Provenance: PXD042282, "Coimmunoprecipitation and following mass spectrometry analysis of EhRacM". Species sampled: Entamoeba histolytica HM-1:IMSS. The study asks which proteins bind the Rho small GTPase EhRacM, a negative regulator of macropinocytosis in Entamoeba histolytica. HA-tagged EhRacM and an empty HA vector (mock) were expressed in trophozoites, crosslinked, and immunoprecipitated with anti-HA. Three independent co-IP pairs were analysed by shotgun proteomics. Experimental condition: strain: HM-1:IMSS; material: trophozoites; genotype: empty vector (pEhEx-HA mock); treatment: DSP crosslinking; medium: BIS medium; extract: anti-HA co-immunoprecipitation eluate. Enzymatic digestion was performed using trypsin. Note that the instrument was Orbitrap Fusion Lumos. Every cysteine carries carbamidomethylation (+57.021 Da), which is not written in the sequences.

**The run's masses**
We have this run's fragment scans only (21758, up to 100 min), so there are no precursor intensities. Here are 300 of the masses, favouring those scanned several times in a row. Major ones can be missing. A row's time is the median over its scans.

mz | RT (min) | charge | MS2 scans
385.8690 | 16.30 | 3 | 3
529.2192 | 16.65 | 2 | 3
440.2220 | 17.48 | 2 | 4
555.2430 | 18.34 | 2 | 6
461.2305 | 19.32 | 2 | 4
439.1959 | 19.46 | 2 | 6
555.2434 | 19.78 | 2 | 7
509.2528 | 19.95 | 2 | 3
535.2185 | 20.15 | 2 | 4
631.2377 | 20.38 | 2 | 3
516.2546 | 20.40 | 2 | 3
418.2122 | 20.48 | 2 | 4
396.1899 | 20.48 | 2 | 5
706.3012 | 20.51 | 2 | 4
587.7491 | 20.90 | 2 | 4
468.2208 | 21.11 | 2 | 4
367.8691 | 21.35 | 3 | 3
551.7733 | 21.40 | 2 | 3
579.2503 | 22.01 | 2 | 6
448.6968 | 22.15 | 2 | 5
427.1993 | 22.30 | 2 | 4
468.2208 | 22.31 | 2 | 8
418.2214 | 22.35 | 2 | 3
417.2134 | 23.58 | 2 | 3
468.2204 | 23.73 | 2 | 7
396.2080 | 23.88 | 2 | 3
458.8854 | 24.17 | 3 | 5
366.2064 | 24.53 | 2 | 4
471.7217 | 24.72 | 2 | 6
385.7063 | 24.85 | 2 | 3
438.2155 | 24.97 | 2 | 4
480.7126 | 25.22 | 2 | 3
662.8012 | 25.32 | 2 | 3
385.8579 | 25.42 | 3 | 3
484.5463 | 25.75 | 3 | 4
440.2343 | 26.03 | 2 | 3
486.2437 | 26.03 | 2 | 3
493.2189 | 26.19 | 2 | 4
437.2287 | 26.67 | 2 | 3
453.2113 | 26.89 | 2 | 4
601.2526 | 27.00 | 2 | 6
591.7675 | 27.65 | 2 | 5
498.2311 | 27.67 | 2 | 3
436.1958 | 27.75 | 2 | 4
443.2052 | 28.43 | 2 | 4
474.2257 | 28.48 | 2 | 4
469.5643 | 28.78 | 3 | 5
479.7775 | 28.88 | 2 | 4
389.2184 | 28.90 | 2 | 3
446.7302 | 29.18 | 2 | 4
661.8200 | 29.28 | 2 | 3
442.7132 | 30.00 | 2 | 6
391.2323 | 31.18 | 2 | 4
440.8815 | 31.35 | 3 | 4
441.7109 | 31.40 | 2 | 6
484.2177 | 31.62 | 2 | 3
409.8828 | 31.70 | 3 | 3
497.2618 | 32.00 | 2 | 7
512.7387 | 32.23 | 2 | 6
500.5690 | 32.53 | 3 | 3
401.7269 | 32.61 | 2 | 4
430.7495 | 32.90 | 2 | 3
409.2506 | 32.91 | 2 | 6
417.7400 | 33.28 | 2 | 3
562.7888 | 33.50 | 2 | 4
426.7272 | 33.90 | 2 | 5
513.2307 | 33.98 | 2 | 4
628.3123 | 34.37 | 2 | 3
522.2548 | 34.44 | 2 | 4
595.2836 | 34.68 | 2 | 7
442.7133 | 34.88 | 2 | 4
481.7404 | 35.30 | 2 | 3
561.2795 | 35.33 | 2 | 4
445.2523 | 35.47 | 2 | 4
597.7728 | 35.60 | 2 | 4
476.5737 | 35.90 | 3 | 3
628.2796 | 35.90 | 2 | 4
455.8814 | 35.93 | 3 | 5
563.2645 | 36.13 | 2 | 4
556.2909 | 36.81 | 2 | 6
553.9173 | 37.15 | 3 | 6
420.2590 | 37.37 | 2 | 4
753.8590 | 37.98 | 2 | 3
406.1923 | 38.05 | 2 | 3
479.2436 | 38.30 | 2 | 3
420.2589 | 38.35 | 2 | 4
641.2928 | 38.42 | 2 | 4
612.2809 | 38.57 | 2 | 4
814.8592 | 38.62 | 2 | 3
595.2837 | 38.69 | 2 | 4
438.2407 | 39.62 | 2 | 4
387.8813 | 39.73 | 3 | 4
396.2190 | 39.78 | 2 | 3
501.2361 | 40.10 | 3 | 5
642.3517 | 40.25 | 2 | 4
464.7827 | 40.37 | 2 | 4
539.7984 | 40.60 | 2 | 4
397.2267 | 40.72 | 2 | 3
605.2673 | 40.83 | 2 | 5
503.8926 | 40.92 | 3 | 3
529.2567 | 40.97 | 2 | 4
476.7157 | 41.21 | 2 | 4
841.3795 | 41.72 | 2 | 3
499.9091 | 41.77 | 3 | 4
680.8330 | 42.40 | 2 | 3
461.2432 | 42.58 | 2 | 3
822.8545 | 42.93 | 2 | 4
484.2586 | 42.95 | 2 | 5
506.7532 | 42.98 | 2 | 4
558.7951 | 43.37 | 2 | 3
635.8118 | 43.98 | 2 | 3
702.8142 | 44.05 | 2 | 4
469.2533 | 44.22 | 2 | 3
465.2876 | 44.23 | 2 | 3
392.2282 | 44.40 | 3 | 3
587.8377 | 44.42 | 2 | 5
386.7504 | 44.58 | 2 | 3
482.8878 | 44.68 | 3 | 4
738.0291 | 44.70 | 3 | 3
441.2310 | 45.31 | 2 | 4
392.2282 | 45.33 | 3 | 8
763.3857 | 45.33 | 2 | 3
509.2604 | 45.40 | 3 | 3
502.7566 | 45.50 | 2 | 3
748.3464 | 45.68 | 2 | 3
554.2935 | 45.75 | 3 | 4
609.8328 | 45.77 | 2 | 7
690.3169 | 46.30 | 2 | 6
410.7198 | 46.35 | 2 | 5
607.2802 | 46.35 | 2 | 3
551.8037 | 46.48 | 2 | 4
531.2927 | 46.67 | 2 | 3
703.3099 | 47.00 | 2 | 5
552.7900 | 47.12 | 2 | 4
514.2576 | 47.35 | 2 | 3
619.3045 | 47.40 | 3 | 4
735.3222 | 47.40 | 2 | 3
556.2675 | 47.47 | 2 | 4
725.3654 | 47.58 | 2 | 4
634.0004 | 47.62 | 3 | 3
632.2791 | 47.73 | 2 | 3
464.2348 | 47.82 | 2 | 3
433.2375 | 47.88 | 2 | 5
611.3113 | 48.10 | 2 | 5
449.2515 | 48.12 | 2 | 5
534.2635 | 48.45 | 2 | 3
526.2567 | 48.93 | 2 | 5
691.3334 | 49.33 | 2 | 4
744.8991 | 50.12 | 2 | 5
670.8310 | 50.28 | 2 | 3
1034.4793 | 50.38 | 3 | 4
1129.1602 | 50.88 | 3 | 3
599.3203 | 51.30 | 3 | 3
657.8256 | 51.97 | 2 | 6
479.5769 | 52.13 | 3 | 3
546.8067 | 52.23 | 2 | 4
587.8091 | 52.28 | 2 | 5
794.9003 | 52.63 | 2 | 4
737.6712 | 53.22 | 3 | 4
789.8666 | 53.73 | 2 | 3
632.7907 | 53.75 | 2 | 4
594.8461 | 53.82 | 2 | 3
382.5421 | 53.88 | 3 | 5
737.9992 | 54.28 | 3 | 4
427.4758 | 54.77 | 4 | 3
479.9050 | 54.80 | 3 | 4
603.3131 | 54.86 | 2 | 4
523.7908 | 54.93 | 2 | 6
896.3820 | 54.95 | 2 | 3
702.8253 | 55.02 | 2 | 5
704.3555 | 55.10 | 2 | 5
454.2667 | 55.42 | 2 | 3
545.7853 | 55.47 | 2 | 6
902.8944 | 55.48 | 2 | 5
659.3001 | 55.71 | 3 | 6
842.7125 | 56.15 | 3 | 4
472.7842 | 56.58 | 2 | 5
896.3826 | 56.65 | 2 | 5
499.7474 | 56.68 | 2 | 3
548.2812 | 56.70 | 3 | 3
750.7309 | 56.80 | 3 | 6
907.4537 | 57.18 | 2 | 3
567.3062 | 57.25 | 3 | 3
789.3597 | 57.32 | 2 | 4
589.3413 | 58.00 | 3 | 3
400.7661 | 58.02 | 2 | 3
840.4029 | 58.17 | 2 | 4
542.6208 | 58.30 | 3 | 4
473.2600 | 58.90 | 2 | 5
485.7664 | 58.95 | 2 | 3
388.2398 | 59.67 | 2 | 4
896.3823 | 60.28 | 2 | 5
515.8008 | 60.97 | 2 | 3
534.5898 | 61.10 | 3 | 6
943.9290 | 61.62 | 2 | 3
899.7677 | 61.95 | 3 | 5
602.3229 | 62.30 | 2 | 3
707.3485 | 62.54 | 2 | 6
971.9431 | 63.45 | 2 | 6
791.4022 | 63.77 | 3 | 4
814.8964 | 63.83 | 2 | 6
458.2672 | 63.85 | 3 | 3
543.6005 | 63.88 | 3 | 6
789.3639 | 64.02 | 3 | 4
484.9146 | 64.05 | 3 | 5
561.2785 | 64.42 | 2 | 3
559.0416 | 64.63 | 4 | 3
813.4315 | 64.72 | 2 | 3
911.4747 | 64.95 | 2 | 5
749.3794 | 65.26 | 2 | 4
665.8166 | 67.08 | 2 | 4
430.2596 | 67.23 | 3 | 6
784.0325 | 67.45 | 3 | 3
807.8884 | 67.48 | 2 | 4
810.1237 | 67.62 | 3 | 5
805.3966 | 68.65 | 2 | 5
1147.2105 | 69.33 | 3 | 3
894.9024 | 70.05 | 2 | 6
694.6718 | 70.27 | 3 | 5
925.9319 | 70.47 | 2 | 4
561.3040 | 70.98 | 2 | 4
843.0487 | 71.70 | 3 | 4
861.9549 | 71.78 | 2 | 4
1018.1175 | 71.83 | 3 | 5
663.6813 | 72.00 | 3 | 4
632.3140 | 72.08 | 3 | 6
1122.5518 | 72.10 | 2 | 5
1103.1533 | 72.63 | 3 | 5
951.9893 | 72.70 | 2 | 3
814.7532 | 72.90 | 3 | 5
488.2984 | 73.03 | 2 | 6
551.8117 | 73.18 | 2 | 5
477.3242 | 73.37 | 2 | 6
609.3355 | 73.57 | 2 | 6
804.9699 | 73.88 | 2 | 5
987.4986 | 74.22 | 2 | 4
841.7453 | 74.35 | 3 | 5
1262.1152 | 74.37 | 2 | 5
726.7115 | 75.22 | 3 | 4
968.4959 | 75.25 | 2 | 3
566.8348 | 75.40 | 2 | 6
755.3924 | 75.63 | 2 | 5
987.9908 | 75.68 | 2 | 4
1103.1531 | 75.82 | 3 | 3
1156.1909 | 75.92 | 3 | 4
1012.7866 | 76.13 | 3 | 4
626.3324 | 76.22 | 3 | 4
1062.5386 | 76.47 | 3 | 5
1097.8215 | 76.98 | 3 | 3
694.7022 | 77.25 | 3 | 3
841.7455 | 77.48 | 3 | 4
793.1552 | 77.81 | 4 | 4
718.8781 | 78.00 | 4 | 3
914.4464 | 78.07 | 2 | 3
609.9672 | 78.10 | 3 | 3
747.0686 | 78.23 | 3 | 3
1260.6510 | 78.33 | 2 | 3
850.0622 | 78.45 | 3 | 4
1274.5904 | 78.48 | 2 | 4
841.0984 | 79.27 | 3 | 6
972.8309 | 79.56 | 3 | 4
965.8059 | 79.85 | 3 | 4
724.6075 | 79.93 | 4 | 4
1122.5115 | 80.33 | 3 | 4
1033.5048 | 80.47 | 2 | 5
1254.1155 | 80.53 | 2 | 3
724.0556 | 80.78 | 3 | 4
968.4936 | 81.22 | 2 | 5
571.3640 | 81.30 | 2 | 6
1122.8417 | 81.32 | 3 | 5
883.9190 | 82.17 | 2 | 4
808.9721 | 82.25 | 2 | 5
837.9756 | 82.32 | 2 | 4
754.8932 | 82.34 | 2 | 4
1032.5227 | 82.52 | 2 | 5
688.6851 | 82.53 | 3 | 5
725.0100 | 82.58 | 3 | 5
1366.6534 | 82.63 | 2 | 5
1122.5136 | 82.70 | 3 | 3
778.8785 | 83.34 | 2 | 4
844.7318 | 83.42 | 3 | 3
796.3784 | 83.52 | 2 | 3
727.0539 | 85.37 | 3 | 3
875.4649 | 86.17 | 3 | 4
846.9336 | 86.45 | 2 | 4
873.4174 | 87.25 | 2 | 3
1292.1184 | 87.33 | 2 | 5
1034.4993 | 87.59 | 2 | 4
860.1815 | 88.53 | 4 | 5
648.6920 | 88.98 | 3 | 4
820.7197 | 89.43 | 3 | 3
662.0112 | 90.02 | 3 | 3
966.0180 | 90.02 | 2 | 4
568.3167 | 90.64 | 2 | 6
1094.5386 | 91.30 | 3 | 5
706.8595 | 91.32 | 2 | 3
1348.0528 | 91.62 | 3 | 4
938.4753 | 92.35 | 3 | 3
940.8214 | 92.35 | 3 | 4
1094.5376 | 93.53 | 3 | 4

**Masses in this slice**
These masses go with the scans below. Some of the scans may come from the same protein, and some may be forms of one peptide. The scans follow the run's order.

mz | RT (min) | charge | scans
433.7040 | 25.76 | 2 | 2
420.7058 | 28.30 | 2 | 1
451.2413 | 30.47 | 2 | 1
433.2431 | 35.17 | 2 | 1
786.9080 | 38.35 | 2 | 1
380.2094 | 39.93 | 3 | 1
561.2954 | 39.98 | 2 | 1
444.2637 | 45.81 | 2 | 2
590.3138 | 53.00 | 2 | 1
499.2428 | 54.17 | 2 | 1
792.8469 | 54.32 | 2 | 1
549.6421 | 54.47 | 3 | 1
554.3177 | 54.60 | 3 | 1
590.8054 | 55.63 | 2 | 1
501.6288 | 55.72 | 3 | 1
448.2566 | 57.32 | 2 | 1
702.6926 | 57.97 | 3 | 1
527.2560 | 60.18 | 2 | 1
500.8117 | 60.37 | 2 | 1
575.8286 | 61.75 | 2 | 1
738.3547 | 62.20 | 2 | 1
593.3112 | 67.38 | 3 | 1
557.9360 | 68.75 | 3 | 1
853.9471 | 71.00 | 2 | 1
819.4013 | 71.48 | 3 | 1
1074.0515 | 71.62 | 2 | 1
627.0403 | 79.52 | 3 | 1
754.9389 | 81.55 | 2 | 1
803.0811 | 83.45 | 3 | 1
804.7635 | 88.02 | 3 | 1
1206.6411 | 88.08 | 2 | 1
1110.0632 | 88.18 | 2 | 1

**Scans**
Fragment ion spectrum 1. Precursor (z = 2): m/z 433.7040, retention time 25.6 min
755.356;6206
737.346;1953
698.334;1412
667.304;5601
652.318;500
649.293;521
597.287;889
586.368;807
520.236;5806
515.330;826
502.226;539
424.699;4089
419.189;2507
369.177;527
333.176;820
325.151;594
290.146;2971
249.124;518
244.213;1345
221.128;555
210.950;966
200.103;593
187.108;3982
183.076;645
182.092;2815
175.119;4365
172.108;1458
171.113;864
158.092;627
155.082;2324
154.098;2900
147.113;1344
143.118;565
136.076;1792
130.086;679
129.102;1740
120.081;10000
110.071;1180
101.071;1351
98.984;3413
Leading candidate: QAFTEDR - secure, 99%
Source protein: Acyl-CoA synthetase, putative (EHI_135740, C4M964)
Interpreted peaks:
- imm. F, 120.081
- y4+, 520.236
- y5+, 667.304
- y1+, 175.119
- precursor-H2O++, 424.699
- y2+, 290.146
- b2-H2O+, 182.092
- y3+, 419.189
- a2+, 172.108
- a1+, 101.071
- b2-NH3+, 183.076
- y1-NH3+, 158.092
- y5-H2O++, 325.151
- b2+, 200.103
- int(FT-CO), 221.128
- y4-H2O+, 502.226
- y5-H2O+, 649.293
- int(FT), 249.124

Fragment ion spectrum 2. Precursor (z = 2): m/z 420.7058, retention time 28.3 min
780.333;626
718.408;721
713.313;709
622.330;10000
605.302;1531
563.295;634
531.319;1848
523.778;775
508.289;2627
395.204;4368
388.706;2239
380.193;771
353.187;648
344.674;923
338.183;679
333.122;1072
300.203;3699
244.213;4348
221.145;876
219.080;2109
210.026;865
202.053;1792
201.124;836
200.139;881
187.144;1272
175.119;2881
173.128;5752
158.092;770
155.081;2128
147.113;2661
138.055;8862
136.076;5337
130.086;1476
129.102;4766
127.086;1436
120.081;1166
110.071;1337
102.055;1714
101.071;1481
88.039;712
Leading candidate: AM[+15.9949]NLGYR - secure, 99%
Source protein: Acyl-CoA synthetase, putative (EHI_135740, C4M964)
Interpreted peaks:
- y5+, 622.330
- imm. Y, 136.076
- y3+, 395.204
- y1+, 175.119
- y4+, 508.289
- precursor-CH4SO++, 388.706
- b2-CH4SO+, 155.081
- b2+, 219.080
- y5-NH3+, 605.302
- b3+, 333.122
- y1-NH3+, 158.092
- y2+, 338.183

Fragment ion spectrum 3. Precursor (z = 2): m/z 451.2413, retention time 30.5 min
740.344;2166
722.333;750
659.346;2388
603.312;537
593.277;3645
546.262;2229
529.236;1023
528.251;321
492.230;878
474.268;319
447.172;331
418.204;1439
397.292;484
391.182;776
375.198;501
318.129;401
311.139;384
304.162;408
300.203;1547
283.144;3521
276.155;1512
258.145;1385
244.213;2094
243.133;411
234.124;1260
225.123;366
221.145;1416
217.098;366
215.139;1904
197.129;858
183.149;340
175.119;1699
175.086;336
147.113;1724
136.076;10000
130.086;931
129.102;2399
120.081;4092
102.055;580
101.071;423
Leading candidate: ELLQNER - probable, 90%
Source protein: Acyl-CoA synthetase, putative (EHI_135740, C4M964)
Interpreted peaks:
- y5+, 659.346
- y4+, 546.262
- a2+, 215.139
- y1+, 175.119
- y3+, 418.204
- y4-NH3+, 529.236
- a1+, 102.055
- imm. Q, 101.071
- b2+, 243.133
- y2+, 304.162
- b2-H2O+, 225.123
- y4-H2O+, 528.251
Probably mixed in: YFTTDEK, 2+, precursor 452.21. Ions: y1+ 147.113, y2+ 276.155, b2+ 311.139, y3+ 391.182, y4+ 492.230, y5+ 593.277, y6+ 740.344

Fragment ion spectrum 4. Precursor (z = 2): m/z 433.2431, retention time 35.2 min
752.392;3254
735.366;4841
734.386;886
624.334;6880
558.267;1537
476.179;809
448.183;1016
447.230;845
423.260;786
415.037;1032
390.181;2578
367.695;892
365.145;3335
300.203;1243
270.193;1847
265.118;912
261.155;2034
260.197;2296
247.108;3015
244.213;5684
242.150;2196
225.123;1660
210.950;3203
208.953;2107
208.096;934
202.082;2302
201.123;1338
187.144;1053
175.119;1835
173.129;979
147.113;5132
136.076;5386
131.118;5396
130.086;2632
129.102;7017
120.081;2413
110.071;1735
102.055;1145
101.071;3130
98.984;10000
Leading candidate: LQSNYLK - secure, 99%
Source protein: Acyl-CoA synthetase, putative (EHI_135740, C4M964)
Interpreted peaks:
- y1-H2O+, 129.102
- y5+, 624.334
- imm. Y, 136.076
- y1+, 147.113
- y6-NH3+, 735.366
- int(SNY), 365.145
- y6+, 752.392
- imm. Q, 101.071
- y1-NH3+, 130.086
- y2+, 260.197
- b2+, 242.150
- b2-NH3+, 225.123
- y6-H2O++, 367.695
- y6-H2O+, 734.386
- y3+, 423.260

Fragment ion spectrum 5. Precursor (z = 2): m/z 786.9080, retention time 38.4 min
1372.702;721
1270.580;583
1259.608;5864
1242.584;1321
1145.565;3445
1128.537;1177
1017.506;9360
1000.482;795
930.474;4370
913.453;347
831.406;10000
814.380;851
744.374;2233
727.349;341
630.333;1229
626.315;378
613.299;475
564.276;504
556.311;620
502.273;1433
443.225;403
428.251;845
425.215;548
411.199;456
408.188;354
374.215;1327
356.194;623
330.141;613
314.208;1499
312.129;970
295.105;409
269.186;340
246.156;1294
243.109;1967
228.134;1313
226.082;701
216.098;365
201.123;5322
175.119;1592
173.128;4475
Leading candidate: SLINQSVSNQQQAR - secure, 99%
Source protein: Proteasome regulatory subunit, putative (EHI_179970, C4M648)
Interpreted peaks:
- y7+, 831.406
- y9+, 1017.506
- y11+, 1259.608
- b2+, 201.123
- a2+, 173.128
- y8+, 930.474
- y10+, 1145.565
- y6+, 744.374
- int(NQ), 243.109
- y1+, 175.119
- b3+, 314.208
- y4+, 502.273
- y3+, 374.215
- y11-NH3+, 1242.584
- int(IN), 228.134
- y2+, 246.156
- y5+, 630.333
- y10-NH3+, 1128.537
- int(NQS-H2O), 312.129
- y7-NH3+, 814.380
- b4+, 428.251
- y9-NH3+, 1000.482
- y12+, 1372.702
- int(INQ), 356.194
- b5+, 556.311
- int(NQS), 330.141
- y10-H2O++, 564.276
- int(INQS), 443.225
- b6-NH3+, 626.315
- int(QS), 216.098
- y8-NH3+, 913.453
- y6-NH3+, 727.349

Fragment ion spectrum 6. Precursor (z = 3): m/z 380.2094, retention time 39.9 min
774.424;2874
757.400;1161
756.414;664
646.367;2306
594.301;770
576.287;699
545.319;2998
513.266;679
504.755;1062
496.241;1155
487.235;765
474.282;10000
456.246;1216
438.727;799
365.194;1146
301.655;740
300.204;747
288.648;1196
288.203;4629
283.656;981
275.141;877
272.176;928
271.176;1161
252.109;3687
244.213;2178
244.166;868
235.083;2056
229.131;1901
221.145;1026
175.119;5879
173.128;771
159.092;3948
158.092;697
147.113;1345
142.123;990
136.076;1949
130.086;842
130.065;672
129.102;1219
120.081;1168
Leading candidate: LNHQTAWLR - secure, 99%
Source protein: Proteasome regulatory subunit, putative (EHI_179970, C4M648)
Interpreted peaks:
- y3+, 474.282
- y1+, 175.119
- y2+, 288.203
- imm. W, 159.092
- int(NH), 252.109
- y4+, 545.319
- y6+, 774.424
- y5+, 646.367
- y3-NH3++, 229.131
- y7++, 456.246
- b5-H2O++, 288.648
- y2-NH3+, 271.176
- y6-NH3+, 757.400
- b3+, 365.194
- y8-NH3++, 504.755
- b5+, 594.301
- b5-H2O+, 576.287
- y1-NH3+, 158.092
- y8++, 513.266
- y6-H2O+, 756.414

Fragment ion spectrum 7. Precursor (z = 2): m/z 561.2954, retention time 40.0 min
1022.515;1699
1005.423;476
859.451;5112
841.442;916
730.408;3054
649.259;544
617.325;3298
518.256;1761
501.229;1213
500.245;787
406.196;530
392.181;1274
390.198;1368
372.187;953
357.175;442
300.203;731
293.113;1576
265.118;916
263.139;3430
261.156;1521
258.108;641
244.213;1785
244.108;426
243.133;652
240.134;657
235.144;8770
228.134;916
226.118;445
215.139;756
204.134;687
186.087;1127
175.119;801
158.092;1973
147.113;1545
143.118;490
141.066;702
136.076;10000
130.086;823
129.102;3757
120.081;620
Leading candidate: VYEIVQENK - secure, 99%
Source protein: Acyl-CoA synthetase, putative (EHI_135740, C4M964)
Interpreted peaks:
- imm. Y, 136.076
- a2+, 235.144
- y7+, 859.451
- y1-H2O+, 129.102
- b2+, 263.139
- y5+, 617.325
- y6+, 730.408
- y4+, 518.256
- y8+, 1022.515
- int(YE), 293.113
- y1+, 147.113
- y2+, 261.156
- y3+, 390.198
- b3+, 392.181
- y4-NH3+, 501.229
- y3-H2O+, 372.187
- int(YE-CO), 265.118
- y7-H2O+, 841.442
- int(VQ), 228.134
- y1-NH3+, 130.086
- y4-H2O+, 500.245
- int(EI-CO), 215.139
- int(EI), 243.133
- int(QE), 258.108
- int(YEI), 406.196
- int(VQE), 357.175

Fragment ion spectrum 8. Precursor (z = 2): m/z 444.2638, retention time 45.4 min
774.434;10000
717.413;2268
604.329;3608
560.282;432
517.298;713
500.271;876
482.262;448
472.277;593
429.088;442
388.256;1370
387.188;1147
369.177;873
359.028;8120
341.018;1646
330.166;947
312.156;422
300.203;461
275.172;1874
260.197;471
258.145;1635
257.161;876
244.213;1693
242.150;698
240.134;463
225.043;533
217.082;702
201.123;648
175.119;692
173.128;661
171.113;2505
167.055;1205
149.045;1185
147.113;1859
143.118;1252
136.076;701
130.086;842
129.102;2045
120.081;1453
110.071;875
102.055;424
Leading candidate: IGLSEIQK - secure, 99%
Source protein: Proteasome regulatory subunit, putative (EHI_179970, C4M648)
Interpreted peaks:
- y7+, 774.434
- y5+, 604.329
- b2+, 171.113
- y6+, 717.413
- y1-H2O+, 129.102
- y2+, 275.172
- y1+, 147.113
- y2-NH3+, 258.145
- y3+, 388.256
- a2+, 143.118
- int(GLSE), 387.188
- int(LSE), 330.166
- y2-H2O+, 257.161
- b5+, 500.271
- y1-NH3+, 130.086
- y4+, 517.298
- int(SE), 217.082
- int(IQ), 242.150
- int(LS-CO), 173.128
- int(LS), 201.123
- a5+, 472.277
- b5-H2O+, 482.262
- imm. E, 102.055
- int(LSE-H2O), 312.156

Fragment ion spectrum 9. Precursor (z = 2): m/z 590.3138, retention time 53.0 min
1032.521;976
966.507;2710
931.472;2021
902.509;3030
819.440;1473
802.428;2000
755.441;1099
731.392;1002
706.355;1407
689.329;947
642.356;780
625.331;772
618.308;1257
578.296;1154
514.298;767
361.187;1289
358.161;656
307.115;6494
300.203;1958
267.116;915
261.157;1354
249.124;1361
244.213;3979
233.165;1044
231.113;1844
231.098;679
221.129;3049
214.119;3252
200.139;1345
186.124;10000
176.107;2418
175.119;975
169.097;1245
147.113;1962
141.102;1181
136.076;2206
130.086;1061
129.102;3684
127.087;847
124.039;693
Leading candidate: NVFLQNGM[+15.9949]LK - secure, 99%
Source protein: Proteasome regulatory subunit, putative (EHI_179970, C4M648)
Interpreted peaks:
- a2+, 186.124
- y1-H2O+, 129.102
- b2+, 214.119
- y8-CH4SO+, 902.509
- y8+, 966.507
- y1+, 147.113
- y7+, 819.440
- y6+, 706.355
- b3+, 361.187
- y5+, 578.296
- y7-CH4SO+, 755.441
- y1-NH3+, 130.086
- y6-NH3+, 689.329
- y6-CH4SO+, 642.356
- y5-CH4SO+, 514.298

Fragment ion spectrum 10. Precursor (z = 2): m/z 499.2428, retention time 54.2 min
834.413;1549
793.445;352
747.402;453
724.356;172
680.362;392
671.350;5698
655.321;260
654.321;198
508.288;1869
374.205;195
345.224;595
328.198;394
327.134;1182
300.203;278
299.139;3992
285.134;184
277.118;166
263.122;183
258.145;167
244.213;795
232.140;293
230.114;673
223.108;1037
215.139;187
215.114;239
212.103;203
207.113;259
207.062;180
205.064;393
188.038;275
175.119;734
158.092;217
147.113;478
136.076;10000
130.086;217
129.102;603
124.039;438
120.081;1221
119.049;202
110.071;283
Leading candidate: YYYYLGR - secure, 99%
Source protein: Proteasome regulatory subunit, putative (EHI_179970, C4M648)
Interpreted peaks:
- imm. Y, 136.076
- y5+, 671.350
- a2+, 299.139
- y4+, 508.288
- y6+, 834.413
- b2+, 327.134
- y1+, 175.119
- y3+, 345.224
- y3-NH3+, 328.198
- y2+, 232.140
- y2-NH3+, 215.114
- y1-NH3+, 158.092
- y5-NH3+, 654.321

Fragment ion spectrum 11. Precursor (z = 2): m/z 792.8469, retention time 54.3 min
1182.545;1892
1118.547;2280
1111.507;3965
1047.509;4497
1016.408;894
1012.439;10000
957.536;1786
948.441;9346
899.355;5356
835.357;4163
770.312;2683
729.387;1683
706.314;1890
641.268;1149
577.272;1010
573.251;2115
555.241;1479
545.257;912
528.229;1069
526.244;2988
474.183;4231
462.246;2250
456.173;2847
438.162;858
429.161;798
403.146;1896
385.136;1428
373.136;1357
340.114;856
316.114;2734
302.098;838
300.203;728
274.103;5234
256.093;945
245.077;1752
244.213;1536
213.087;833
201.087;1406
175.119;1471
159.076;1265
Leading candidate: TGDEAVLEEDGFM[+15.9949]R - secure, 99%
Source protein: Acyl-CoA synthetase, putative (EHI_135740, C4M964)
Interpreted peaks:
- y8+, 1012.439
- y8-CH4SO+, 948.441
- y7+, 899.355
- b3+, 274.103
- y9-CH4SO+, 1047.509
- b5+, 474.183
- y7-CH4SO+, 835.357
- y9+, 1111.507
- y4+, 526.244
- b5-H2O+, 456.173
- int(DEA), 316.114
- y6+, 770.312
- y10-CH4SO+, 1118.547
- y4-CH4SO+, 462.246
- b6+, 573.251
- b4+, 403.146
- y10+, 1182.545
- y6-CH4SO+, 706.314
- int(DE), 245.077
- b6-H2O+, 555.241
- y1+, 175.119
- b4-H2O+, 385.136
- int(EA), 201.087
- int(GDEA), 373.136
- b2+, 159.076
- y5+, 641.268
- y5-CH4SO+, 577.272
- b3-H2O+, 256.093
- a6+, 545.257
- int(GDE), 302.098

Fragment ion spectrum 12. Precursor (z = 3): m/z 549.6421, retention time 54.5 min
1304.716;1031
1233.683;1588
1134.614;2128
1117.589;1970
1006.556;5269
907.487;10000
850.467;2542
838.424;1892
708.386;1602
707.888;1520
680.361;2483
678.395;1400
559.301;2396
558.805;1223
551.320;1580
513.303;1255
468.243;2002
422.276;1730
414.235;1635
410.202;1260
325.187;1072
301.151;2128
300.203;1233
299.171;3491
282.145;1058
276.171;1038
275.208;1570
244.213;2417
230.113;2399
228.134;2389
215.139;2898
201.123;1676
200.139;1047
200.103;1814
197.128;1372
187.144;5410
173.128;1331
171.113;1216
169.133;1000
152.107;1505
Leading candidate: LTQAVQVGGLEEFKK - secure, 99%
Source protein: Proteasome regulatory subunit, putative (EHI_179970, C4M648)
Interpreted peaks:
- y8+, 907.487
- a2+, 187.144
- y9+, 1006.556
- int(QAV), 299.171
- b2+, 215.139
- y7+, 850.467
- y5+, 680.361
- int(TQ), 230.113
- y10-NH3++, 559.301
- int(VQ), 228.134
- int(TQA), 301.151
- y10+, 1134.614
- y10-NH3+, 1117.589
- int(QA), 200.103
- y3+, 422.276
- b4+, 414.235
- y13-NH3++, 708.386
- y11+, 1233.683
- y4+, 551.320
- y2+, 275.208
- y13-H2O++, 707.888
- b2-H2O+, 197.128
- b5+, 513.303
- y10-H2O++, 558.805
- int(AV), 171.113
- b3-H2O+, 325.187
- int(VQ-CO), 200.139
- int(FK), 276.171
- y12+, 1304.716

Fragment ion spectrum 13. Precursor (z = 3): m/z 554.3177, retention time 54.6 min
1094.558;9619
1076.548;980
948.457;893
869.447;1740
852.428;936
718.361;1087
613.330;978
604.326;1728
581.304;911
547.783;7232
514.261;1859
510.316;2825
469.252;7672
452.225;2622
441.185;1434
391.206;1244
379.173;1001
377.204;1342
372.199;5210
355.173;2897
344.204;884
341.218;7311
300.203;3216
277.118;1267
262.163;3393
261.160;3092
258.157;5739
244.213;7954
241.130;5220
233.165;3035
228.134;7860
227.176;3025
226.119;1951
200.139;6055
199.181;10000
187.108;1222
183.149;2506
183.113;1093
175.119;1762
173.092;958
Leading candidate: IINLLPQQQVHTEK - secure, 99%
Source protein: Acyl-CoA synthetase, putative (EHI_135740, C4M964)
Interpreted peaks:
- a2+, 199.181
- y9+, 1094.558
- b3+, 341.218
- y9++, 547.783
- b2+, 227.176
- y4+, 514.261
- y7+, 869.447
- y10++, 604.326
- y3+, 377.204
- int(PQQQVH), 718.361
- y9-H2O+, 1076.548
- y5+, 613.330
- y7-NH3+, 852.428
- int(PQQQV), 581.304

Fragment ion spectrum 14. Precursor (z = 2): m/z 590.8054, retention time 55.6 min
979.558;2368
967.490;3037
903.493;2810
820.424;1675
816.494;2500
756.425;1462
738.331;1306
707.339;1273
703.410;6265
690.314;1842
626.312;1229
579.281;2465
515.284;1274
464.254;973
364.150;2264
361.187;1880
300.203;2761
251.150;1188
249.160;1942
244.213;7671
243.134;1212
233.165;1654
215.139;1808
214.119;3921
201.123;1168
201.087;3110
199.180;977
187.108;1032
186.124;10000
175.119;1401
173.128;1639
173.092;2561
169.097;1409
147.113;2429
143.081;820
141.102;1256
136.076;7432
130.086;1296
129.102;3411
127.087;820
Compared with scan 9, the neutral mass is about 0.98 Da heavier. Shared peaks include that scan's b2+, b3+ and y1+. Shifted by that mass: that scan's y5+ to 579.281, y6+ to 707.339, y7+ to 820.424, y8+ to 967.490.
Leading candidate: NVFLQN[+0.9840]GM[+15.9949]LK - secure, 99%
Source protein: Proteasome regulatory subunit, putative (EHI_179970, C4M648)
Interpreted peaks:
- a2+, 186.124
- b2+, 214.119
- y1-H2O+, 129.102
- y8+, 967.490
- y8-CH4SO+, 903.493
- y5+, 579.281
- y1+, 147.113
- b3+, 361.187
- y6-NH3+, 690.314
- y7+, 820.424
- y7-CH4SO+, 756.425
- y1-NH3+, 130.086
- y5-CH4SO+, 515.284
- y6+, 707.339
- y4+, 464.254

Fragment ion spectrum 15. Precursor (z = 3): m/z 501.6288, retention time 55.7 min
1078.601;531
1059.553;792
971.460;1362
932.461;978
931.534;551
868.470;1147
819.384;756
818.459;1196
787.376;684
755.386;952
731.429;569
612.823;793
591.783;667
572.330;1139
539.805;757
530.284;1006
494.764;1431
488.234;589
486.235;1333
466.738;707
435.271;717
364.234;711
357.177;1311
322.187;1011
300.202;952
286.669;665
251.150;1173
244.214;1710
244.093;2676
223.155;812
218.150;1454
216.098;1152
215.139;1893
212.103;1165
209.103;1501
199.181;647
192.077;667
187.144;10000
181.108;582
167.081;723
Leading candidate: AHLLHISTDALIAK - secure, 99%
Source protein: Proteasome regulatory subunit, putative (EHI_179970, C4M648)
Interpreted peaks:
- b2+, 209.103
- y2+, 218.150
- b9++, 494.764
- y8+, 818.459
- b5+, 572.330
- b3+, 322.187
- b10++, 530.284
- b10+, 1059.553
- b4+, 435.271
- int(HLL), 364.234
- b5++, 286.669
- a2+, 181.108
- y7+, 731.429

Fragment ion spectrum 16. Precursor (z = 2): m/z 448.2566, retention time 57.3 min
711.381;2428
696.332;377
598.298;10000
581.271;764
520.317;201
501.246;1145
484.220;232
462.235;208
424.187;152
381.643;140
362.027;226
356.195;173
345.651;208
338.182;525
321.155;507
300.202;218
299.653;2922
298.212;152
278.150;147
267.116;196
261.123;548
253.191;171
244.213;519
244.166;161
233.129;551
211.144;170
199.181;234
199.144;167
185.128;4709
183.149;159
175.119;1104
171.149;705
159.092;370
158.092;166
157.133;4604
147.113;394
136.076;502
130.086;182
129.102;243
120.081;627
Leading candidate: ALLPYYR - secure, 99%
Source protein: Proteasome regulatory subunit, putative (EHI_179970, C4M648)
Interpreted peaks:
- y4+, 598.298
- b2+, 185.128
- a2+, 157.133
- y4++, 299.653
- y5+, 711.381
- y3+, 501.246
- y1+, 175.119
- y4-NH3+, 581.271
- int(PY-CO), 233.129
- int(PY), 261.123
- y2+, 338.182
- y2-NH3+, 321.155
- imm. Y, 136.076
- y3-NH3+, 484.220
- y5++, 356.195
- int(LP), 211.144
- y1-NH3+, 158.092
- int(LP-CO), 183.149
- int(PYY), 424.187
- b3+, 298.212

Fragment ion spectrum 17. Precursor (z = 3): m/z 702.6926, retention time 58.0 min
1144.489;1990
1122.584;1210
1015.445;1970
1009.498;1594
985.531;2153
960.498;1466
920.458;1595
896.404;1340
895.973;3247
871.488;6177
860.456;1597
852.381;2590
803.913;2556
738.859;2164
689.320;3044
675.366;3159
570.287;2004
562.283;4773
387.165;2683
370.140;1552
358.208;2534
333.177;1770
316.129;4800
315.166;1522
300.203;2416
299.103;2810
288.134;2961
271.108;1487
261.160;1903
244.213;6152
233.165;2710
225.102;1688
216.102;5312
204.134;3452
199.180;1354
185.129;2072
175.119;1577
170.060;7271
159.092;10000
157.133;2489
Leading candidate: WEALIQENHNPVITQEGK - secure, 99%
Source protein: Acyl-CoA synthetase, putative (EHI_135740, C4M964)
Interpreted peaks:
- imm. W, 159.092
- y8+, 871.488
- b2+, 316.129
- y5+, 562.283
- y2+, 204.134
- y16++, 895.973
- y6+, 675.366
- a2+, 288.134
- b3+, 387.165
- y14++, 803.913
- int(AL-CO), 157.133
- y13-NH3++, 738.859
- y9+, 985.531
- int(AL), 185.129
- y3+, 333.177
- y15++, 860.456
- y3-H2O+, 315.166
- y17++, 960.498
- y10+, 1122.584

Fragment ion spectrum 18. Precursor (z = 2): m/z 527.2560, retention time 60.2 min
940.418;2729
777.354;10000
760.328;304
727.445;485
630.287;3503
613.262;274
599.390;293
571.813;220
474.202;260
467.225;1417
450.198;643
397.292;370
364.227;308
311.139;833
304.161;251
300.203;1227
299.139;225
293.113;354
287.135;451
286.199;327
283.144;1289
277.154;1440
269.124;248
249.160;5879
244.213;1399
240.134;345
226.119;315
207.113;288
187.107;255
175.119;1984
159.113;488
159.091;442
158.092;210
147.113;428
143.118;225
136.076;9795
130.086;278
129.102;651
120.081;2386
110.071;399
Leading candidate: LYFYYER - secure, 99%
Source protein: Proteasome regulatory subunit, putative (EHI_179970, C4M648)
Interpreted peaks:
- y5+, 777.354
- imm. Y, 136.076
- a2+, 249.160
- y4+, 630.287
- y6+, 940.418
- imm. F, 120.081
- y1+, 175.119
- b2+, 277.154
- y3+, 467.225
- int(YF-CO), 283.144
- int(YF), 311.139
- y3-NH3+, 450.198
- y2-NH3+, 287.135
- int(YE), 293.113
- y5-NH3+, 760.328
- y4-NH3+, 613.262
- int(YFY), 474.202
- y2+, 304.161
- y1-NH3+, 158.092

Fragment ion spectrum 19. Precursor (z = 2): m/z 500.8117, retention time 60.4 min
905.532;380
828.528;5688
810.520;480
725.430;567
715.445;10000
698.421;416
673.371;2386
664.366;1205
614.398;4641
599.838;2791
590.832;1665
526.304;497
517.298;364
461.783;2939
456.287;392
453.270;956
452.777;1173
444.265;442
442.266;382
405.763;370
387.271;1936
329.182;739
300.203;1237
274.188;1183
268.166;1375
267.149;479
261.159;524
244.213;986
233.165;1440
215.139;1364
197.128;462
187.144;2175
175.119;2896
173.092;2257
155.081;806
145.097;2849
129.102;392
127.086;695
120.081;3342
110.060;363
Leading candidate: ATLTNLIVR - secure, 99%
Source protein: Proteasome regulatory subunit, putative (EHI_179970, C4M648)
Interpreted peaks:
- y6+, 715.445
- y7+, 828.528
- y5+, 614.398
- y1+, 175.119
- a2+, 145.097
- b2+, 173.092
- int(TL-CO), 187.144
- y3+, 387.271
- b3-H2O+, 268.166
- int(TL), 215.139
- y2+, 274.188
- b2-H2O+, 155.081
- int(LTN), 329.182
- y7-H2O+, 810.520
- int(TL-H2O), 197.128
- y6-NH3+, 698.421
- y8-H2O++, 456.287
- int(LTNL), 442.266
- y7-H2O++, 405.763

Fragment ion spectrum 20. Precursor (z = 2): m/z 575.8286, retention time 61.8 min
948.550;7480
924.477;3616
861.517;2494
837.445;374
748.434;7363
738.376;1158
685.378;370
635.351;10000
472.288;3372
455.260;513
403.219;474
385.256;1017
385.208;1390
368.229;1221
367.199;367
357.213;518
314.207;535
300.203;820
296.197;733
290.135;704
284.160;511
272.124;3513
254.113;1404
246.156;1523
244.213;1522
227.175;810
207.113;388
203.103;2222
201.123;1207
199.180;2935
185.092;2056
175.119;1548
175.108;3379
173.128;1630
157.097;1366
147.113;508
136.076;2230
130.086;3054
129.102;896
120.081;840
Leading candidate: TTSLLYSPLR - secure, 99%
Source protein: Proteasome regulatory subunit, putative (EHI_179970, C4M648)
Interpreted peaks:
- y5+, 635.351
- y8+, 948.550
- y6+, 748.434
- b3-H2O+, 272.124
- a2+, 175.108
- y4+, 472.288
- int(LL-CO), 199.180
- y7+, 861.517
- imm. Y, 136.076
- b2+, 203.103
- b2-H2O+, 185.092
- int(SL-CO), 173.128
- y1+, 175.119
- b4-H2O+, 385.208
- y3-NH3+, 368.229
- int(SL), 201.123
- y3+, 385.256
- int(LL), 227.175
- int(SLL-H2O), 296.197
- b3+, 290.135
- int(SLL), 314.207
- y4-NH3+, 455.260
- b4+, 403.219

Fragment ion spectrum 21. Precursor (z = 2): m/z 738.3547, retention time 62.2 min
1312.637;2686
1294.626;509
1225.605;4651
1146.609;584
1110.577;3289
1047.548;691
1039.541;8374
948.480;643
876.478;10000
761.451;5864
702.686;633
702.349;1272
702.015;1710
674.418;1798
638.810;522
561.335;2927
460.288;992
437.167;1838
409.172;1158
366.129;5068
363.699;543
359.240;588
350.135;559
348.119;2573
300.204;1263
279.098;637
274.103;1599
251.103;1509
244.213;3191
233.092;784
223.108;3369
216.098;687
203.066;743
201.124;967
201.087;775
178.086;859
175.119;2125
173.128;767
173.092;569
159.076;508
Leading candidate: YSDAYDSLTTAIR - secure, 99%
Source protein: Proteasome regulatory subunit, putative (EHI_179970, C4M648)
Interpreted peaks:
- y8+, 876.478
- y9+, 1039.541
- y7+, 761.451
- b3+, 366.129
- y11+, 1225.605
- a2+, 223.108
- y10+, 1110.577
- y5+, 561.335
- y12+, 1312.637
- b3-H2O+, 348.119
- y1+, 175.119
- b4+, 437.167
- y6+, 674.418
- int(SDA), 274.103
- b2+, 251.103
- a4+, 409.172
- y4+, 460.288
- int(SL), 201.124
- b2-H2O+, 233.092
- int(SL-CO), 173.128
- int(SD), 203.066
- int(YD), 279.098
- y3+, 359.240
- int(TA), 173.092
- int(DAY), 350.135
- y12-H2O+, 1294.626

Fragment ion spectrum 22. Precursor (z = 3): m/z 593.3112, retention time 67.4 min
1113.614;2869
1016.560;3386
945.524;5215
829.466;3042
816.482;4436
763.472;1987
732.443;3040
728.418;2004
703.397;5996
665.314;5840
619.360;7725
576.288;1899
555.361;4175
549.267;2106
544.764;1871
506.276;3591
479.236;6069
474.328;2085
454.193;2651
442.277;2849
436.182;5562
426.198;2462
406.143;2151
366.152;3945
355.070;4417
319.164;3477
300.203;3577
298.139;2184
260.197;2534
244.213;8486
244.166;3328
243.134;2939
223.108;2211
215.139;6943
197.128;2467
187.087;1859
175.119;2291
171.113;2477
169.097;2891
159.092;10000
Leading candidate: GGHNIWPAEINDTLIK - secure, 99%
Source protein: Acyl-CoA synthetase, putative (EHI_135740, C4M964)
Interpreted peaks:
- imm. W, 159.092
- b5+, 479.236
- y6+, 703.397
- b6+, 665.314
- y8+, 945.524
- y7+, 816.482
- b4+, 366.152
- y9+, 1016.560
- y10+, 1113.614
- y2+, 260.197
- int(PAE), 298.139
- y4+, 474.328

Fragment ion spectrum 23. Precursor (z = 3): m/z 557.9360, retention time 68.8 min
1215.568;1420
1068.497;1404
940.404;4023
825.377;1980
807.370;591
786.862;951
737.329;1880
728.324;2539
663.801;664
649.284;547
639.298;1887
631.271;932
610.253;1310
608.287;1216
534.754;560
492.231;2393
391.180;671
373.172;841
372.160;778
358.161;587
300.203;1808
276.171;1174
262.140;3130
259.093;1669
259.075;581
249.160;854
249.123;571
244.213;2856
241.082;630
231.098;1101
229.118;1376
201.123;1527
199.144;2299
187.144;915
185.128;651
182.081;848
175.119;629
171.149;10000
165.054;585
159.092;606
Leading candidate: VVEEFKDWFTEDK - secure, 99%
Source protein: Proteasome regulatory subunit, putative (EHI_179970, C4M648)
Interpreted peaks:
- a2+, 171.149
- y7+, 940.404
- y2+, 262.140
- y11-H2O++, 728.324
- y4+, 492.231
- b2+, 199.144
- y6+, 825.377
- y5+, 639.298
- y11++, 737.329
- int(EE), 259.093
- int(VE-CO), 201.123
- y9+, 1215.568
- y8+, 1068.497
- int(VE), 229.118
- y9++, 608.287
- int(FK), 276.171
- int(TE), 231.098
- y12++, 786.862
- y3-H2O+, 373.172
- y3+, 391.180
- y10-H2O++, 663.801
- int(EE-H2O), 241.082
- imm. W, 159.092
- y6-H2O+, 807.370
- int(VEE), 358.161
- int(FT), 249.123
- y8++, 534.754

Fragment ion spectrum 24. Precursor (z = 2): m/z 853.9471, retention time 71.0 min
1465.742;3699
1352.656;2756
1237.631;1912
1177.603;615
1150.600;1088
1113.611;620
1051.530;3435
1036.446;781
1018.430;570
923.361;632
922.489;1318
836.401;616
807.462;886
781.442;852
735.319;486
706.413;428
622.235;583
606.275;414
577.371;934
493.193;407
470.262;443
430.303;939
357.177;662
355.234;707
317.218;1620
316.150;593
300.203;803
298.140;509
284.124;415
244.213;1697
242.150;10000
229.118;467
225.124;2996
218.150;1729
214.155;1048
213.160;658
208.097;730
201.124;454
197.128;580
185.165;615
Leading candidate: LQLDSVEDTEFIVAK - secure, 99%
Source protein: Proteasome regulatory subunit, putative (EHI_179970, C4M648)
Interpreted peaks:
- b2+, 242.150
- y13+, 1465.742
- y9+, 1051.530
- b2-NH3+, 225.124
- y12+, 1352.656
- y11+, 1237.631
- y2+, 218.150
- y3+, 317.218
- y8+, 922.489
- y10+, 1150.600
- a2+, 214.155
- y4+, 430.303
- y5+, 577.371
- y7+, 807.462
- b3+, 355.234
- int(QLD), 357.177
- int(IV), 213.160
- int(IV-CO), 185.165
- int(LDS), 316.150
- int(LDS-H2O), 298.140
- int(LD), 229.118
- y2-NH3+, 201.124
- b4+, 470.262
- y6+, 706.413
- int(DTEF), 493.193

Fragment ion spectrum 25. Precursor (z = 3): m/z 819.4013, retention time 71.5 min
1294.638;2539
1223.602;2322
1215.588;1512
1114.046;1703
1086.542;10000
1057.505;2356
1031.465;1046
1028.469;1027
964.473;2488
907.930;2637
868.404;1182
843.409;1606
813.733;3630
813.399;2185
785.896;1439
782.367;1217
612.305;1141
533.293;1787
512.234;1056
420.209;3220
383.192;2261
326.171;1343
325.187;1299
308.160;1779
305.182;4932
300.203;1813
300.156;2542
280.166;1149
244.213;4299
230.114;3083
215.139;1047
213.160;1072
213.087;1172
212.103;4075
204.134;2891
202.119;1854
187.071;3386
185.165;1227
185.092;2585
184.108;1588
Leading candidate: QTLGEIEDYIAHPNENVIDTGK - secure, 99%
Source protein: Acyl-CoA synthetase, putative (EHI_135740, C4M964)
Interpreted peaks:
- y10+, 1086.542
- y3+, 305.182
- b2-H2O+, 212.103
- precursor-NH3+++, 813.733
- int(GE), 187.071
- y4+, 420.209
- b2+, 230.114
- y2+, 204.134
- y16++, 907.930
- int(LGE), 300.156
- y12+, 1294.638
- y17++, 964.473
- y19++, 1057.505
- y11+, 1223.602
- b4-NH3+, 383.192
- precursor-H2O+++, 813.399
- a2+, 202.119
- y5+, 533.293
- y20++, 1114.046
- y15++, 843.409
- b11-H2O+, 1215.588
- y14++, 785.896
- b3-NH3+, 326.171
- b3-H2O+, 325.187
- int(VI-CO), 185.165
- b8-H2O+, 868.404
- b2-NH3+, 213.087
- y11++, 612.305
- int(VI), 213.160
- b5-NH3+, 512.234
- int(TL), 215.139
- b9-H2O+, 1031.465

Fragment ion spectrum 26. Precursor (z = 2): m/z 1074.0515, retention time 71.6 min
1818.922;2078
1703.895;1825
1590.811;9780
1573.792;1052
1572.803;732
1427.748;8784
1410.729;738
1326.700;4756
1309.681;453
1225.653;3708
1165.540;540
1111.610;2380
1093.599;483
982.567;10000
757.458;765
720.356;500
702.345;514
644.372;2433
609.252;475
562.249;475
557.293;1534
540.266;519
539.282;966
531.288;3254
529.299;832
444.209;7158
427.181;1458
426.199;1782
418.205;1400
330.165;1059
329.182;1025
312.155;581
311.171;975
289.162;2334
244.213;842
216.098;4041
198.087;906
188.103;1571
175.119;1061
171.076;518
Leading candidate: NTLDIYTTNEPQIILENR - secure, 99%
Source protein: Proteasome regulatory subunit, putative (EHI_179970, C4M648)
Interpreted peaks:
- y8+, 982.567
- y13+, 1590.811
- y12+, 1427.748
- b4+, 444.209
- y11+, 1326.700
- b2+, 216.098
- y10+, 1225.653
- y4+, 531.288
- y5+, 644.372
- y9+, 1111.610
- y2+, 289.162
- y15+, 1818.922
- y14+, 1703.895
- b4-H2O+, 426.199
- a2+, 188.103
- b5+, 557.293
- b4-NH3+, 427.181
- y3+, 418.205
- y1+, 175.119
- int(TLD), 330.165
- y13-NH3+, 1573.792
- b3+, 329.182
- b3-H2O+, 311.171
- b5-H2O+, 539.282
- b2-H2O+, 198.087
- a5+, 529.299
- y6+, 757.458
- y12-NH3+, 1410.729
- y13-H2O+, 1572.803
- b3-NH3+, 312.155
- b10+, 1165.540
- b5-NH3+, 540.266
- b6-H2O+, 702.345
- b6+, 720.356
- y9-H2O+, 1093.599
- y11-NH3+, 1309.681

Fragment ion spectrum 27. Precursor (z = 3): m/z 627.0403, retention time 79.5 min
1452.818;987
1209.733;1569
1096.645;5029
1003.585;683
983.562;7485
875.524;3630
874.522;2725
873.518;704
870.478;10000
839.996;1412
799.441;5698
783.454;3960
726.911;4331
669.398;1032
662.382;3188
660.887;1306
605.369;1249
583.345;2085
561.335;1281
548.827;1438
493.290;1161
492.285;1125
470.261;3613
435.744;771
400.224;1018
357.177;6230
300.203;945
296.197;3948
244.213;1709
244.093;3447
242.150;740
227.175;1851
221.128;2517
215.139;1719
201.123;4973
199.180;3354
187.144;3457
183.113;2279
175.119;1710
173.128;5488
Leading candidate: VTIIDQLLIAHTTATLR - secure, 99%
Source protein: Proteasome regulatory subunit, putative (EHI_179970, C4M648)
Interpreted peaks:
- y8+, 870.478
- y9+, 983.562
- int(IDQ), 357.177
- y7+, 799.441
- a2+, 173.128
- y10+, 1096.645
- b2+, 201.123
- y13++, 726.911
- b7+, 783.454
- b3-H2O+, 296.197
- int(IIDQ), 470.261
- int(TI-CO), 187.144
- int(DQ), 244.093
- int(II-CO), 199.180
- y6+, 662.382
- b2-H2O+, 183.113
- int(II), 227.175
- int(TI), 215.139
- y1+, 175.119
- y11+, 1209.733
- y10++, 548.827
- y15++, 839.996
- y12-NH3++, 660.887
- y5+, 561.335
- y11++, 605.369
- y9++, 492.285
- y12++, 669.398
- y7++, 400.224
- y13+, 1452.818
- y8++, 435.744
- int(QL), 242.150

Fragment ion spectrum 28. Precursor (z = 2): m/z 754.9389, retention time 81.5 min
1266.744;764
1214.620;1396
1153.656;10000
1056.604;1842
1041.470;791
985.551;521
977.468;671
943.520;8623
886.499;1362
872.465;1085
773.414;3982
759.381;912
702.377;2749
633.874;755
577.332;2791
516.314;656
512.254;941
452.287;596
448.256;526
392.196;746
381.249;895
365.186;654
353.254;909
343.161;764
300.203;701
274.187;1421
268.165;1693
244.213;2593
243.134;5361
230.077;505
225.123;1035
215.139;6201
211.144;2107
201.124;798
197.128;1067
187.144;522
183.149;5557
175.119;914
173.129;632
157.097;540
Leading candidate: EILPIGLAGELEVR - secure, 99%
Source protein: Acyl-CoA synthetase, putative (EHI_135740, C4M964)
Interpreted peaks:
- y11+, 1153.656
- y9+, 943.520
- a2+, 215.139
- int(LP-CO), 183.149
- b2+, 243.134
- y7+, 773.414
- y11++, 577.332
- y6+, 702.377
- int(LP), 211.144
- y10+, 1056.604
- int(PIG), 268.165
- y2+, 274.187
- y8+, 886.499
- b2-H2O+, 225.123
- y1+, 175.119
- int(LPIG), 381.249
- y12+, 1266.744
- y12++, 633.874
- y4+, 516.314
- int(PIGLA), 452.287

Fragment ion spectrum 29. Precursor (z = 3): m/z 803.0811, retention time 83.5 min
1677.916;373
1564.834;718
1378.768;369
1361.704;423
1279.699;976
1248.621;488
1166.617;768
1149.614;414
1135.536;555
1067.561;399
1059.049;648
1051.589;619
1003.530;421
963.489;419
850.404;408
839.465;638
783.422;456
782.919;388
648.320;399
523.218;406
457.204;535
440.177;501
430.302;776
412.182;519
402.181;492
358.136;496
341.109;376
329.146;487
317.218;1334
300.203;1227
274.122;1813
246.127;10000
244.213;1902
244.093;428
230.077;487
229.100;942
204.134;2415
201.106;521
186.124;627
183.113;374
Leading candidate: CIQDNVIDAVIDHENQILIGK - secure, 99%
Source protein: Proteasome regulatory subunit, putative (EHI_179970, C4M648)
Interpreted peaks:
- a2+, 246.127
- y2+, 204.134
- b2+, 274.122
- y3+, 317.218
- y11+, 1279.699
- y4+, 430.302
- y10+, 1166.617
- y14+, 1564.834
- y19-NH3++, 1059.049
- y15++, 839.465
- y2-H2O+, 186.124
- y9+, 1051.589
- int(QDNV), 457.204
- int(QDN), 358.136
- b3+, 402.181
- int(DN), 230.077
- int(DNV), 329.146
- y14++ iso1, 783.422
- int(QD), 244.093
- y18++, 1003.530
- y19++, 1067.561
- y14++, 782.919
- y15+, 1677.916
- y12+, 1378.768

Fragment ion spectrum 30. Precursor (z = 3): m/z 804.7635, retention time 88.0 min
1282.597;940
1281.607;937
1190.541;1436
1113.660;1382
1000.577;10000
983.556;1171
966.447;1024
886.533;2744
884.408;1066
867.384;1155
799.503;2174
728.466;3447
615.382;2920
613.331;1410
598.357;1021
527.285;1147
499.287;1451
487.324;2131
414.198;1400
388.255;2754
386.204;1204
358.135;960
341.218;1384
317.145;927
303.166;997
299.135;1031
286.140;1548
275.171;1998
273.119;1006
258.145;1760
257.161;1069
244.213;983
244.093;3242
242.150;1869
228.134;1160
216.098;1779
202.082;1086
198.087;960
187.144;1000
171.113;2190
Leading candidate: GIDQLDNQVTNTINSAIQVIQK - secure, 99%
Source protein: Proteasome regulatory subunit, putative (EHI_179970, C4M648)
Interpreted peaks:
- y9+, 1000.577
- y6+, 728.466
- int(DQ), 244.093
- y5+, 615.382
- y3+, 388.255
- y8+, 886.533
- b2+, 171.113
- y7+, 799.503
- y4+, 487.324
- y2+, 275.171
- int(QL), 242.150
- int(TN), 216.098
- a3+, 258.145
- b3+, 286.140
- a5+, 499.287
- b4+, 414.198
- int(IQV), 341.218
- y10+, 1113.660
- a4+, 386.204
- y9-NH3+, 983.556
- int(QV), 228.134
- b8-NH3+, 867.384
- b5+, 527.285
- int(NS), 202.082
- y2-H2O+, 257.161
- b8+, 884.408
- int(TNT-H2O), 299.135
- b9-NH3+, 966.447
- y5-NH3+, 598.357
- int(NSA), 273.119
- int(TN-H2O), 198.087
- int(DNQ), 358.135
- b12-NH3+, 1282.597
- b12-H2O+, 1281.607
- int(TNT), 317.145

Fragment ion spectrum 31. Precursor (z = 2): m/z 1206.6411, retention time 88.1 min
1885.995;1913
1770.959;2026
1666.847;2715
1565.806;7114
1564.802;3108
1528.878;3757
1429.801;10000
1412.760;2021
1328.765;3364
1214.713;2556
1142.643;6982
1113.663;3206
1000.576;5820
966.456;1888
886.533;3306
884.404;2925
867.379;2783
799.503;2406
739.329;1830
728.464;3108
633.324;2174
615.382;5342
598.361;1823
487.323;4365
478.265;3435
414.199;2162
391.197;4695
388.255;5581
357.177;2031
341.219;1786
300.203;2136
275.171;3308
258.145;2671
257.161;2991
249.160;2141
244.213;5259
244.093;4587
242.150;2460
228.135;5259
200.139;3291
The same neutral mass as scan 30, in a different charge state and at about the same time. The peaks in common include that scan's y3+, y4+, y5+, y6+, y7+, y8+, y9+ and y10+.
Leading candidate: GIDQLDNQVTNTINSAIQVIQK - secure, 99%
Source protein: Proteasome regulatory subunit, putative (EHI_179970, C4M648)
Interpreted peaks:
- y13+, 1429.801
- y9+, 1000.576
- y3+, 388.255
- y5+, 615.382
- int(QV), 228.135
- int(DQ), 244.093
- y4+, 487.323
- y14+, 1528.878
- y12+, 1328.765
- y2+, 275.171
- y8+, 886.533
- int(QV-CO), 200.139
- y10+, 1113.663
- y6+, 728.464
- y2-H2O+, 257.161
- b8+, 884.404
- b8-NH3+, 867.379
- a3+, 258.145
- y11+, 1214.713
- int(QL), 242.150
- y7+, 799.503
- b4+, 414.199
- int(IDQ), 357.177
- y16+, 1770.959
- y13-NH3+, 1412.760
- y17+, 1885.995
- b9-NH3+, 966.456
- b7-NH3+, 739.329
- y5-NH3+, 598.361
- int(IQV), 341.219

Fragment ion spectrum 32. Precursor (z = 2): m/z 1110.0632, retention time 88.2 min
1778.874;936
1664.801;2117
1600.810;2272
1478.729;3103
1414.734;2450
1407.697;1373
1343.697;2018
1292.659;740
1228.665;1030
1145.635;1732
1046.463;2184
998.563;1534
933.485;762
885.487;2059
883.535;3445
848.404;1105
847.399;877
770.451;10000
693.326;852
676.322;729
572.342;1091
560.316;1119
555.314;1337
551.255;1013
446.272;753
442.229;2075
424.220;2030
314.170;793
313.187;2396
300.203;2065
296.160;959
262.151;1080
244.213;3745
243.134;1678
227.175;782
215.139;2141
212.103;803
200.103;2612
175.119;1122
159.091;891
Leading candidate: EIAQLWADM[+15.9949]FDIPINALSR - secure, 99%
Source protein: Acyl-CoA synthetase, putative (EHI_135740, C4M964)
Interpreted peaks:
- y7+, 770.451
- y8+, 883.535
- y13+, 1478.729
- int(AQ), 200.103
- y13-CH4SO+, 1414.734
- int(IAQ), 313.187
- y14-CH4SO+, 1600.810
- a2+, 215.139
- y14+, 1664.801
- b4+, 442.229
- b4-H2O+, 424.220
- y12-CH4SO+, 1343.697
- y10+, 1145.635
- b2+, 243.134
- y9+, 998.563
- y12+, 1407.697
- b5+, 555.314
- y1+, 175.119
- y5+, 560.316
- y2+, 262.151
- y11-CH4SO+, 1228.665
- b3-H2O+, 296.160
- imm. W, 159.091
- b3+, 314.170
- y4+, 446.272
- y11+, 1292.659

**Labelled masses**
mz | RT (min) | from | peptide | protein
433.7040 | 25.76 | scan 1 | QAFTEDR | Acyl-CoA synthetase, putative (C4M964)
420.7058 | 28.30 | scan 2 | AM[+15.9949]NLGYR | Acyl-CoA synthetase, putative (C4M964)
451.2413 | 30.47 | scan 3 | ELLQNER | Acyl-CoA synthetase, putative (C4M964)
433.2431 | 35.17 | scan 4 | LQSNYLK | Acyl-CoA synthetase, putative (C4M964)
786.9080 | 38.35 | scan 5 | SLINQSVSNQQQAR | Proteasome regulatory subunit, putative (C4M648)
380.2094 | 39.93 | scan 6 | LNHQTAWLR | Proteasome regulatory subunit, putative (C4M648)
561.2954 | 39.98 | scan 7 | VYEIVQENK | Acyl-CoA synthetase, putative (C4M964)
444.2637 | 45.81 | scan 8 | IGLSEIQK | Proteasome regulatory subunit, putative (C4M648)
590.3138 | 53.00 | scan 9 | NVFLQNGM[+15.9949]LK | Proteasome regulatory subunit, putative (C4M648)
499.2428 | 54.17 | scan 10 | YYYYLGR | Proteasome regulatory subunit, putative (C4M648)
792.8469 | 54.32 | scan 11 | TGDEAVLEEDGFM[+15.9949]R | Acyl-CoA synthetase, putative (C4M964)
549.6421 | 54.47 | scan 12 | LTQAVQVGGLEEFKK | Proteasome regulatory subunit, putative (C4M648)
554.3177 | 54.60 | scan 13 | IINLLPQQQVHTEK | Acyl-CoA synthetase, putative (C4M964)
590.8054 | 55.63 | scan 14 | NVFLQN[+0.9840]GM[+15.9949]LK | Proteasome regulatory subunit, putative (C4M648)
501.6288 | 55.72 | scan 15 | AHLLHISTDALIAK | Proteasome regulatory subunit, putative (C4M648)
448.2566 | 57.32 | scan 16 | ALLPYYR | Proteasome regulatory subunit, putative (C4M648)
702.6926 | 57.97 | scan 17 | WEALIQENHNPVITQEGK | Acyl-CoA synthetase, putative (C4M964)
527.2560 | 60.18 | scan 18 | LYFYYER | Proteasome regulatory subunit, putative (C4M648)
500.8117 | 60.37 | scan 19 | ATLTNLIVR | Proteasome regulatory subunit, putative (C4M648)
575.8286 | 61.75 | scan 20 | TTSLLYSPLR | Proteasome regulatory subunit, putative (C4M648)
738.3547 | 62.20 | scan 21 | YSDAYDSLTTAIR | Proteasome regulatory subunit, putative (C4M648)
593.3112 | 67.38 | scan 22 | GGHNIWPAEINDTLIK | Acyl-CoA synthetase, putative (C4M964)
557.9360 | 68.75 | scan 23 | VVEEFKDWFTEDK | Proteasome regulatory subunit, putative (C4M648)
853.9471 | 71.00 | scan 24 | LQLDSVEDTEFIVAK | Proteasome regulatory subunit, putative (C4M648)
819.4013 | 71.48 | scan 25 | QTLGEIEDYIAHPNENVIDTGK | Acyl-CoA synthetase, putative (C4M964)
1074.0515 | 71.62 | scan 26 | NTLDIYTTNEPQIILENR | Proteasome regulatory subunit, putative (C4M648)
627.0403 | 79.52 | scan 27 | VTIIDQLLIAHTTATLR | Proteasome regulatory subunit, putative (C4M648)
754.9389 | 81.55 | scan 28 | EILPIGLAGELEVR | Acyl-CoA synthetase, putative (C4M964)
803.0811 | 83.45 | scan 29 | CIQDNVIDAVIDHENQILIGK | Proteasome regulatory subunit, putative (C4M648)
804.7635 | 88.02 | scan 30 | GIDQLDNQVTNTINSAIQVIQK | Proteasome regulatory subunit, putative (C4M648)
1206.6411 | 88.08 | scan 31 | GIDQLDNQVTNTINSAIQVIQK | Proteasome regulatory subunit, putative (C4M648)
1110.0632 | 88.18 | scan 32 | EIAQLWADM[+15.9949]FDIPINALSR | Acyl-CoA synthetase, putative (C4M964)

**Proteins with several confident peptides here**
- Scans 1, 2, 3, 4, 7, 11, 13, 17, 22, 25, 28 and 32: 12 peptides of Acyl-CoA synthetase, putative (EHI_135740, C4M964). These scans cover residues 181-187, 272-280, 377-390, 407-413, 417-430, 442-457, 545-581, 618-639, 836-842, 907-920 and 971-977 of its 1017 residues.
- Scans 5, 6, 8, 9, 10, 12, 14, 15, 16, 18, 19, 20, 21, 23, 24, 26, 27, 29, 30 and 31: 18 peptides of Proteasome regulatory subunit, putative (EHI_179970, C4M648). These scans cover residues 8-29, 42-50, 69-78, 146-166, 173-189, 196-204, 222-242, 250-262, 295-339, 366-373 and 375-428 of its 473 residues.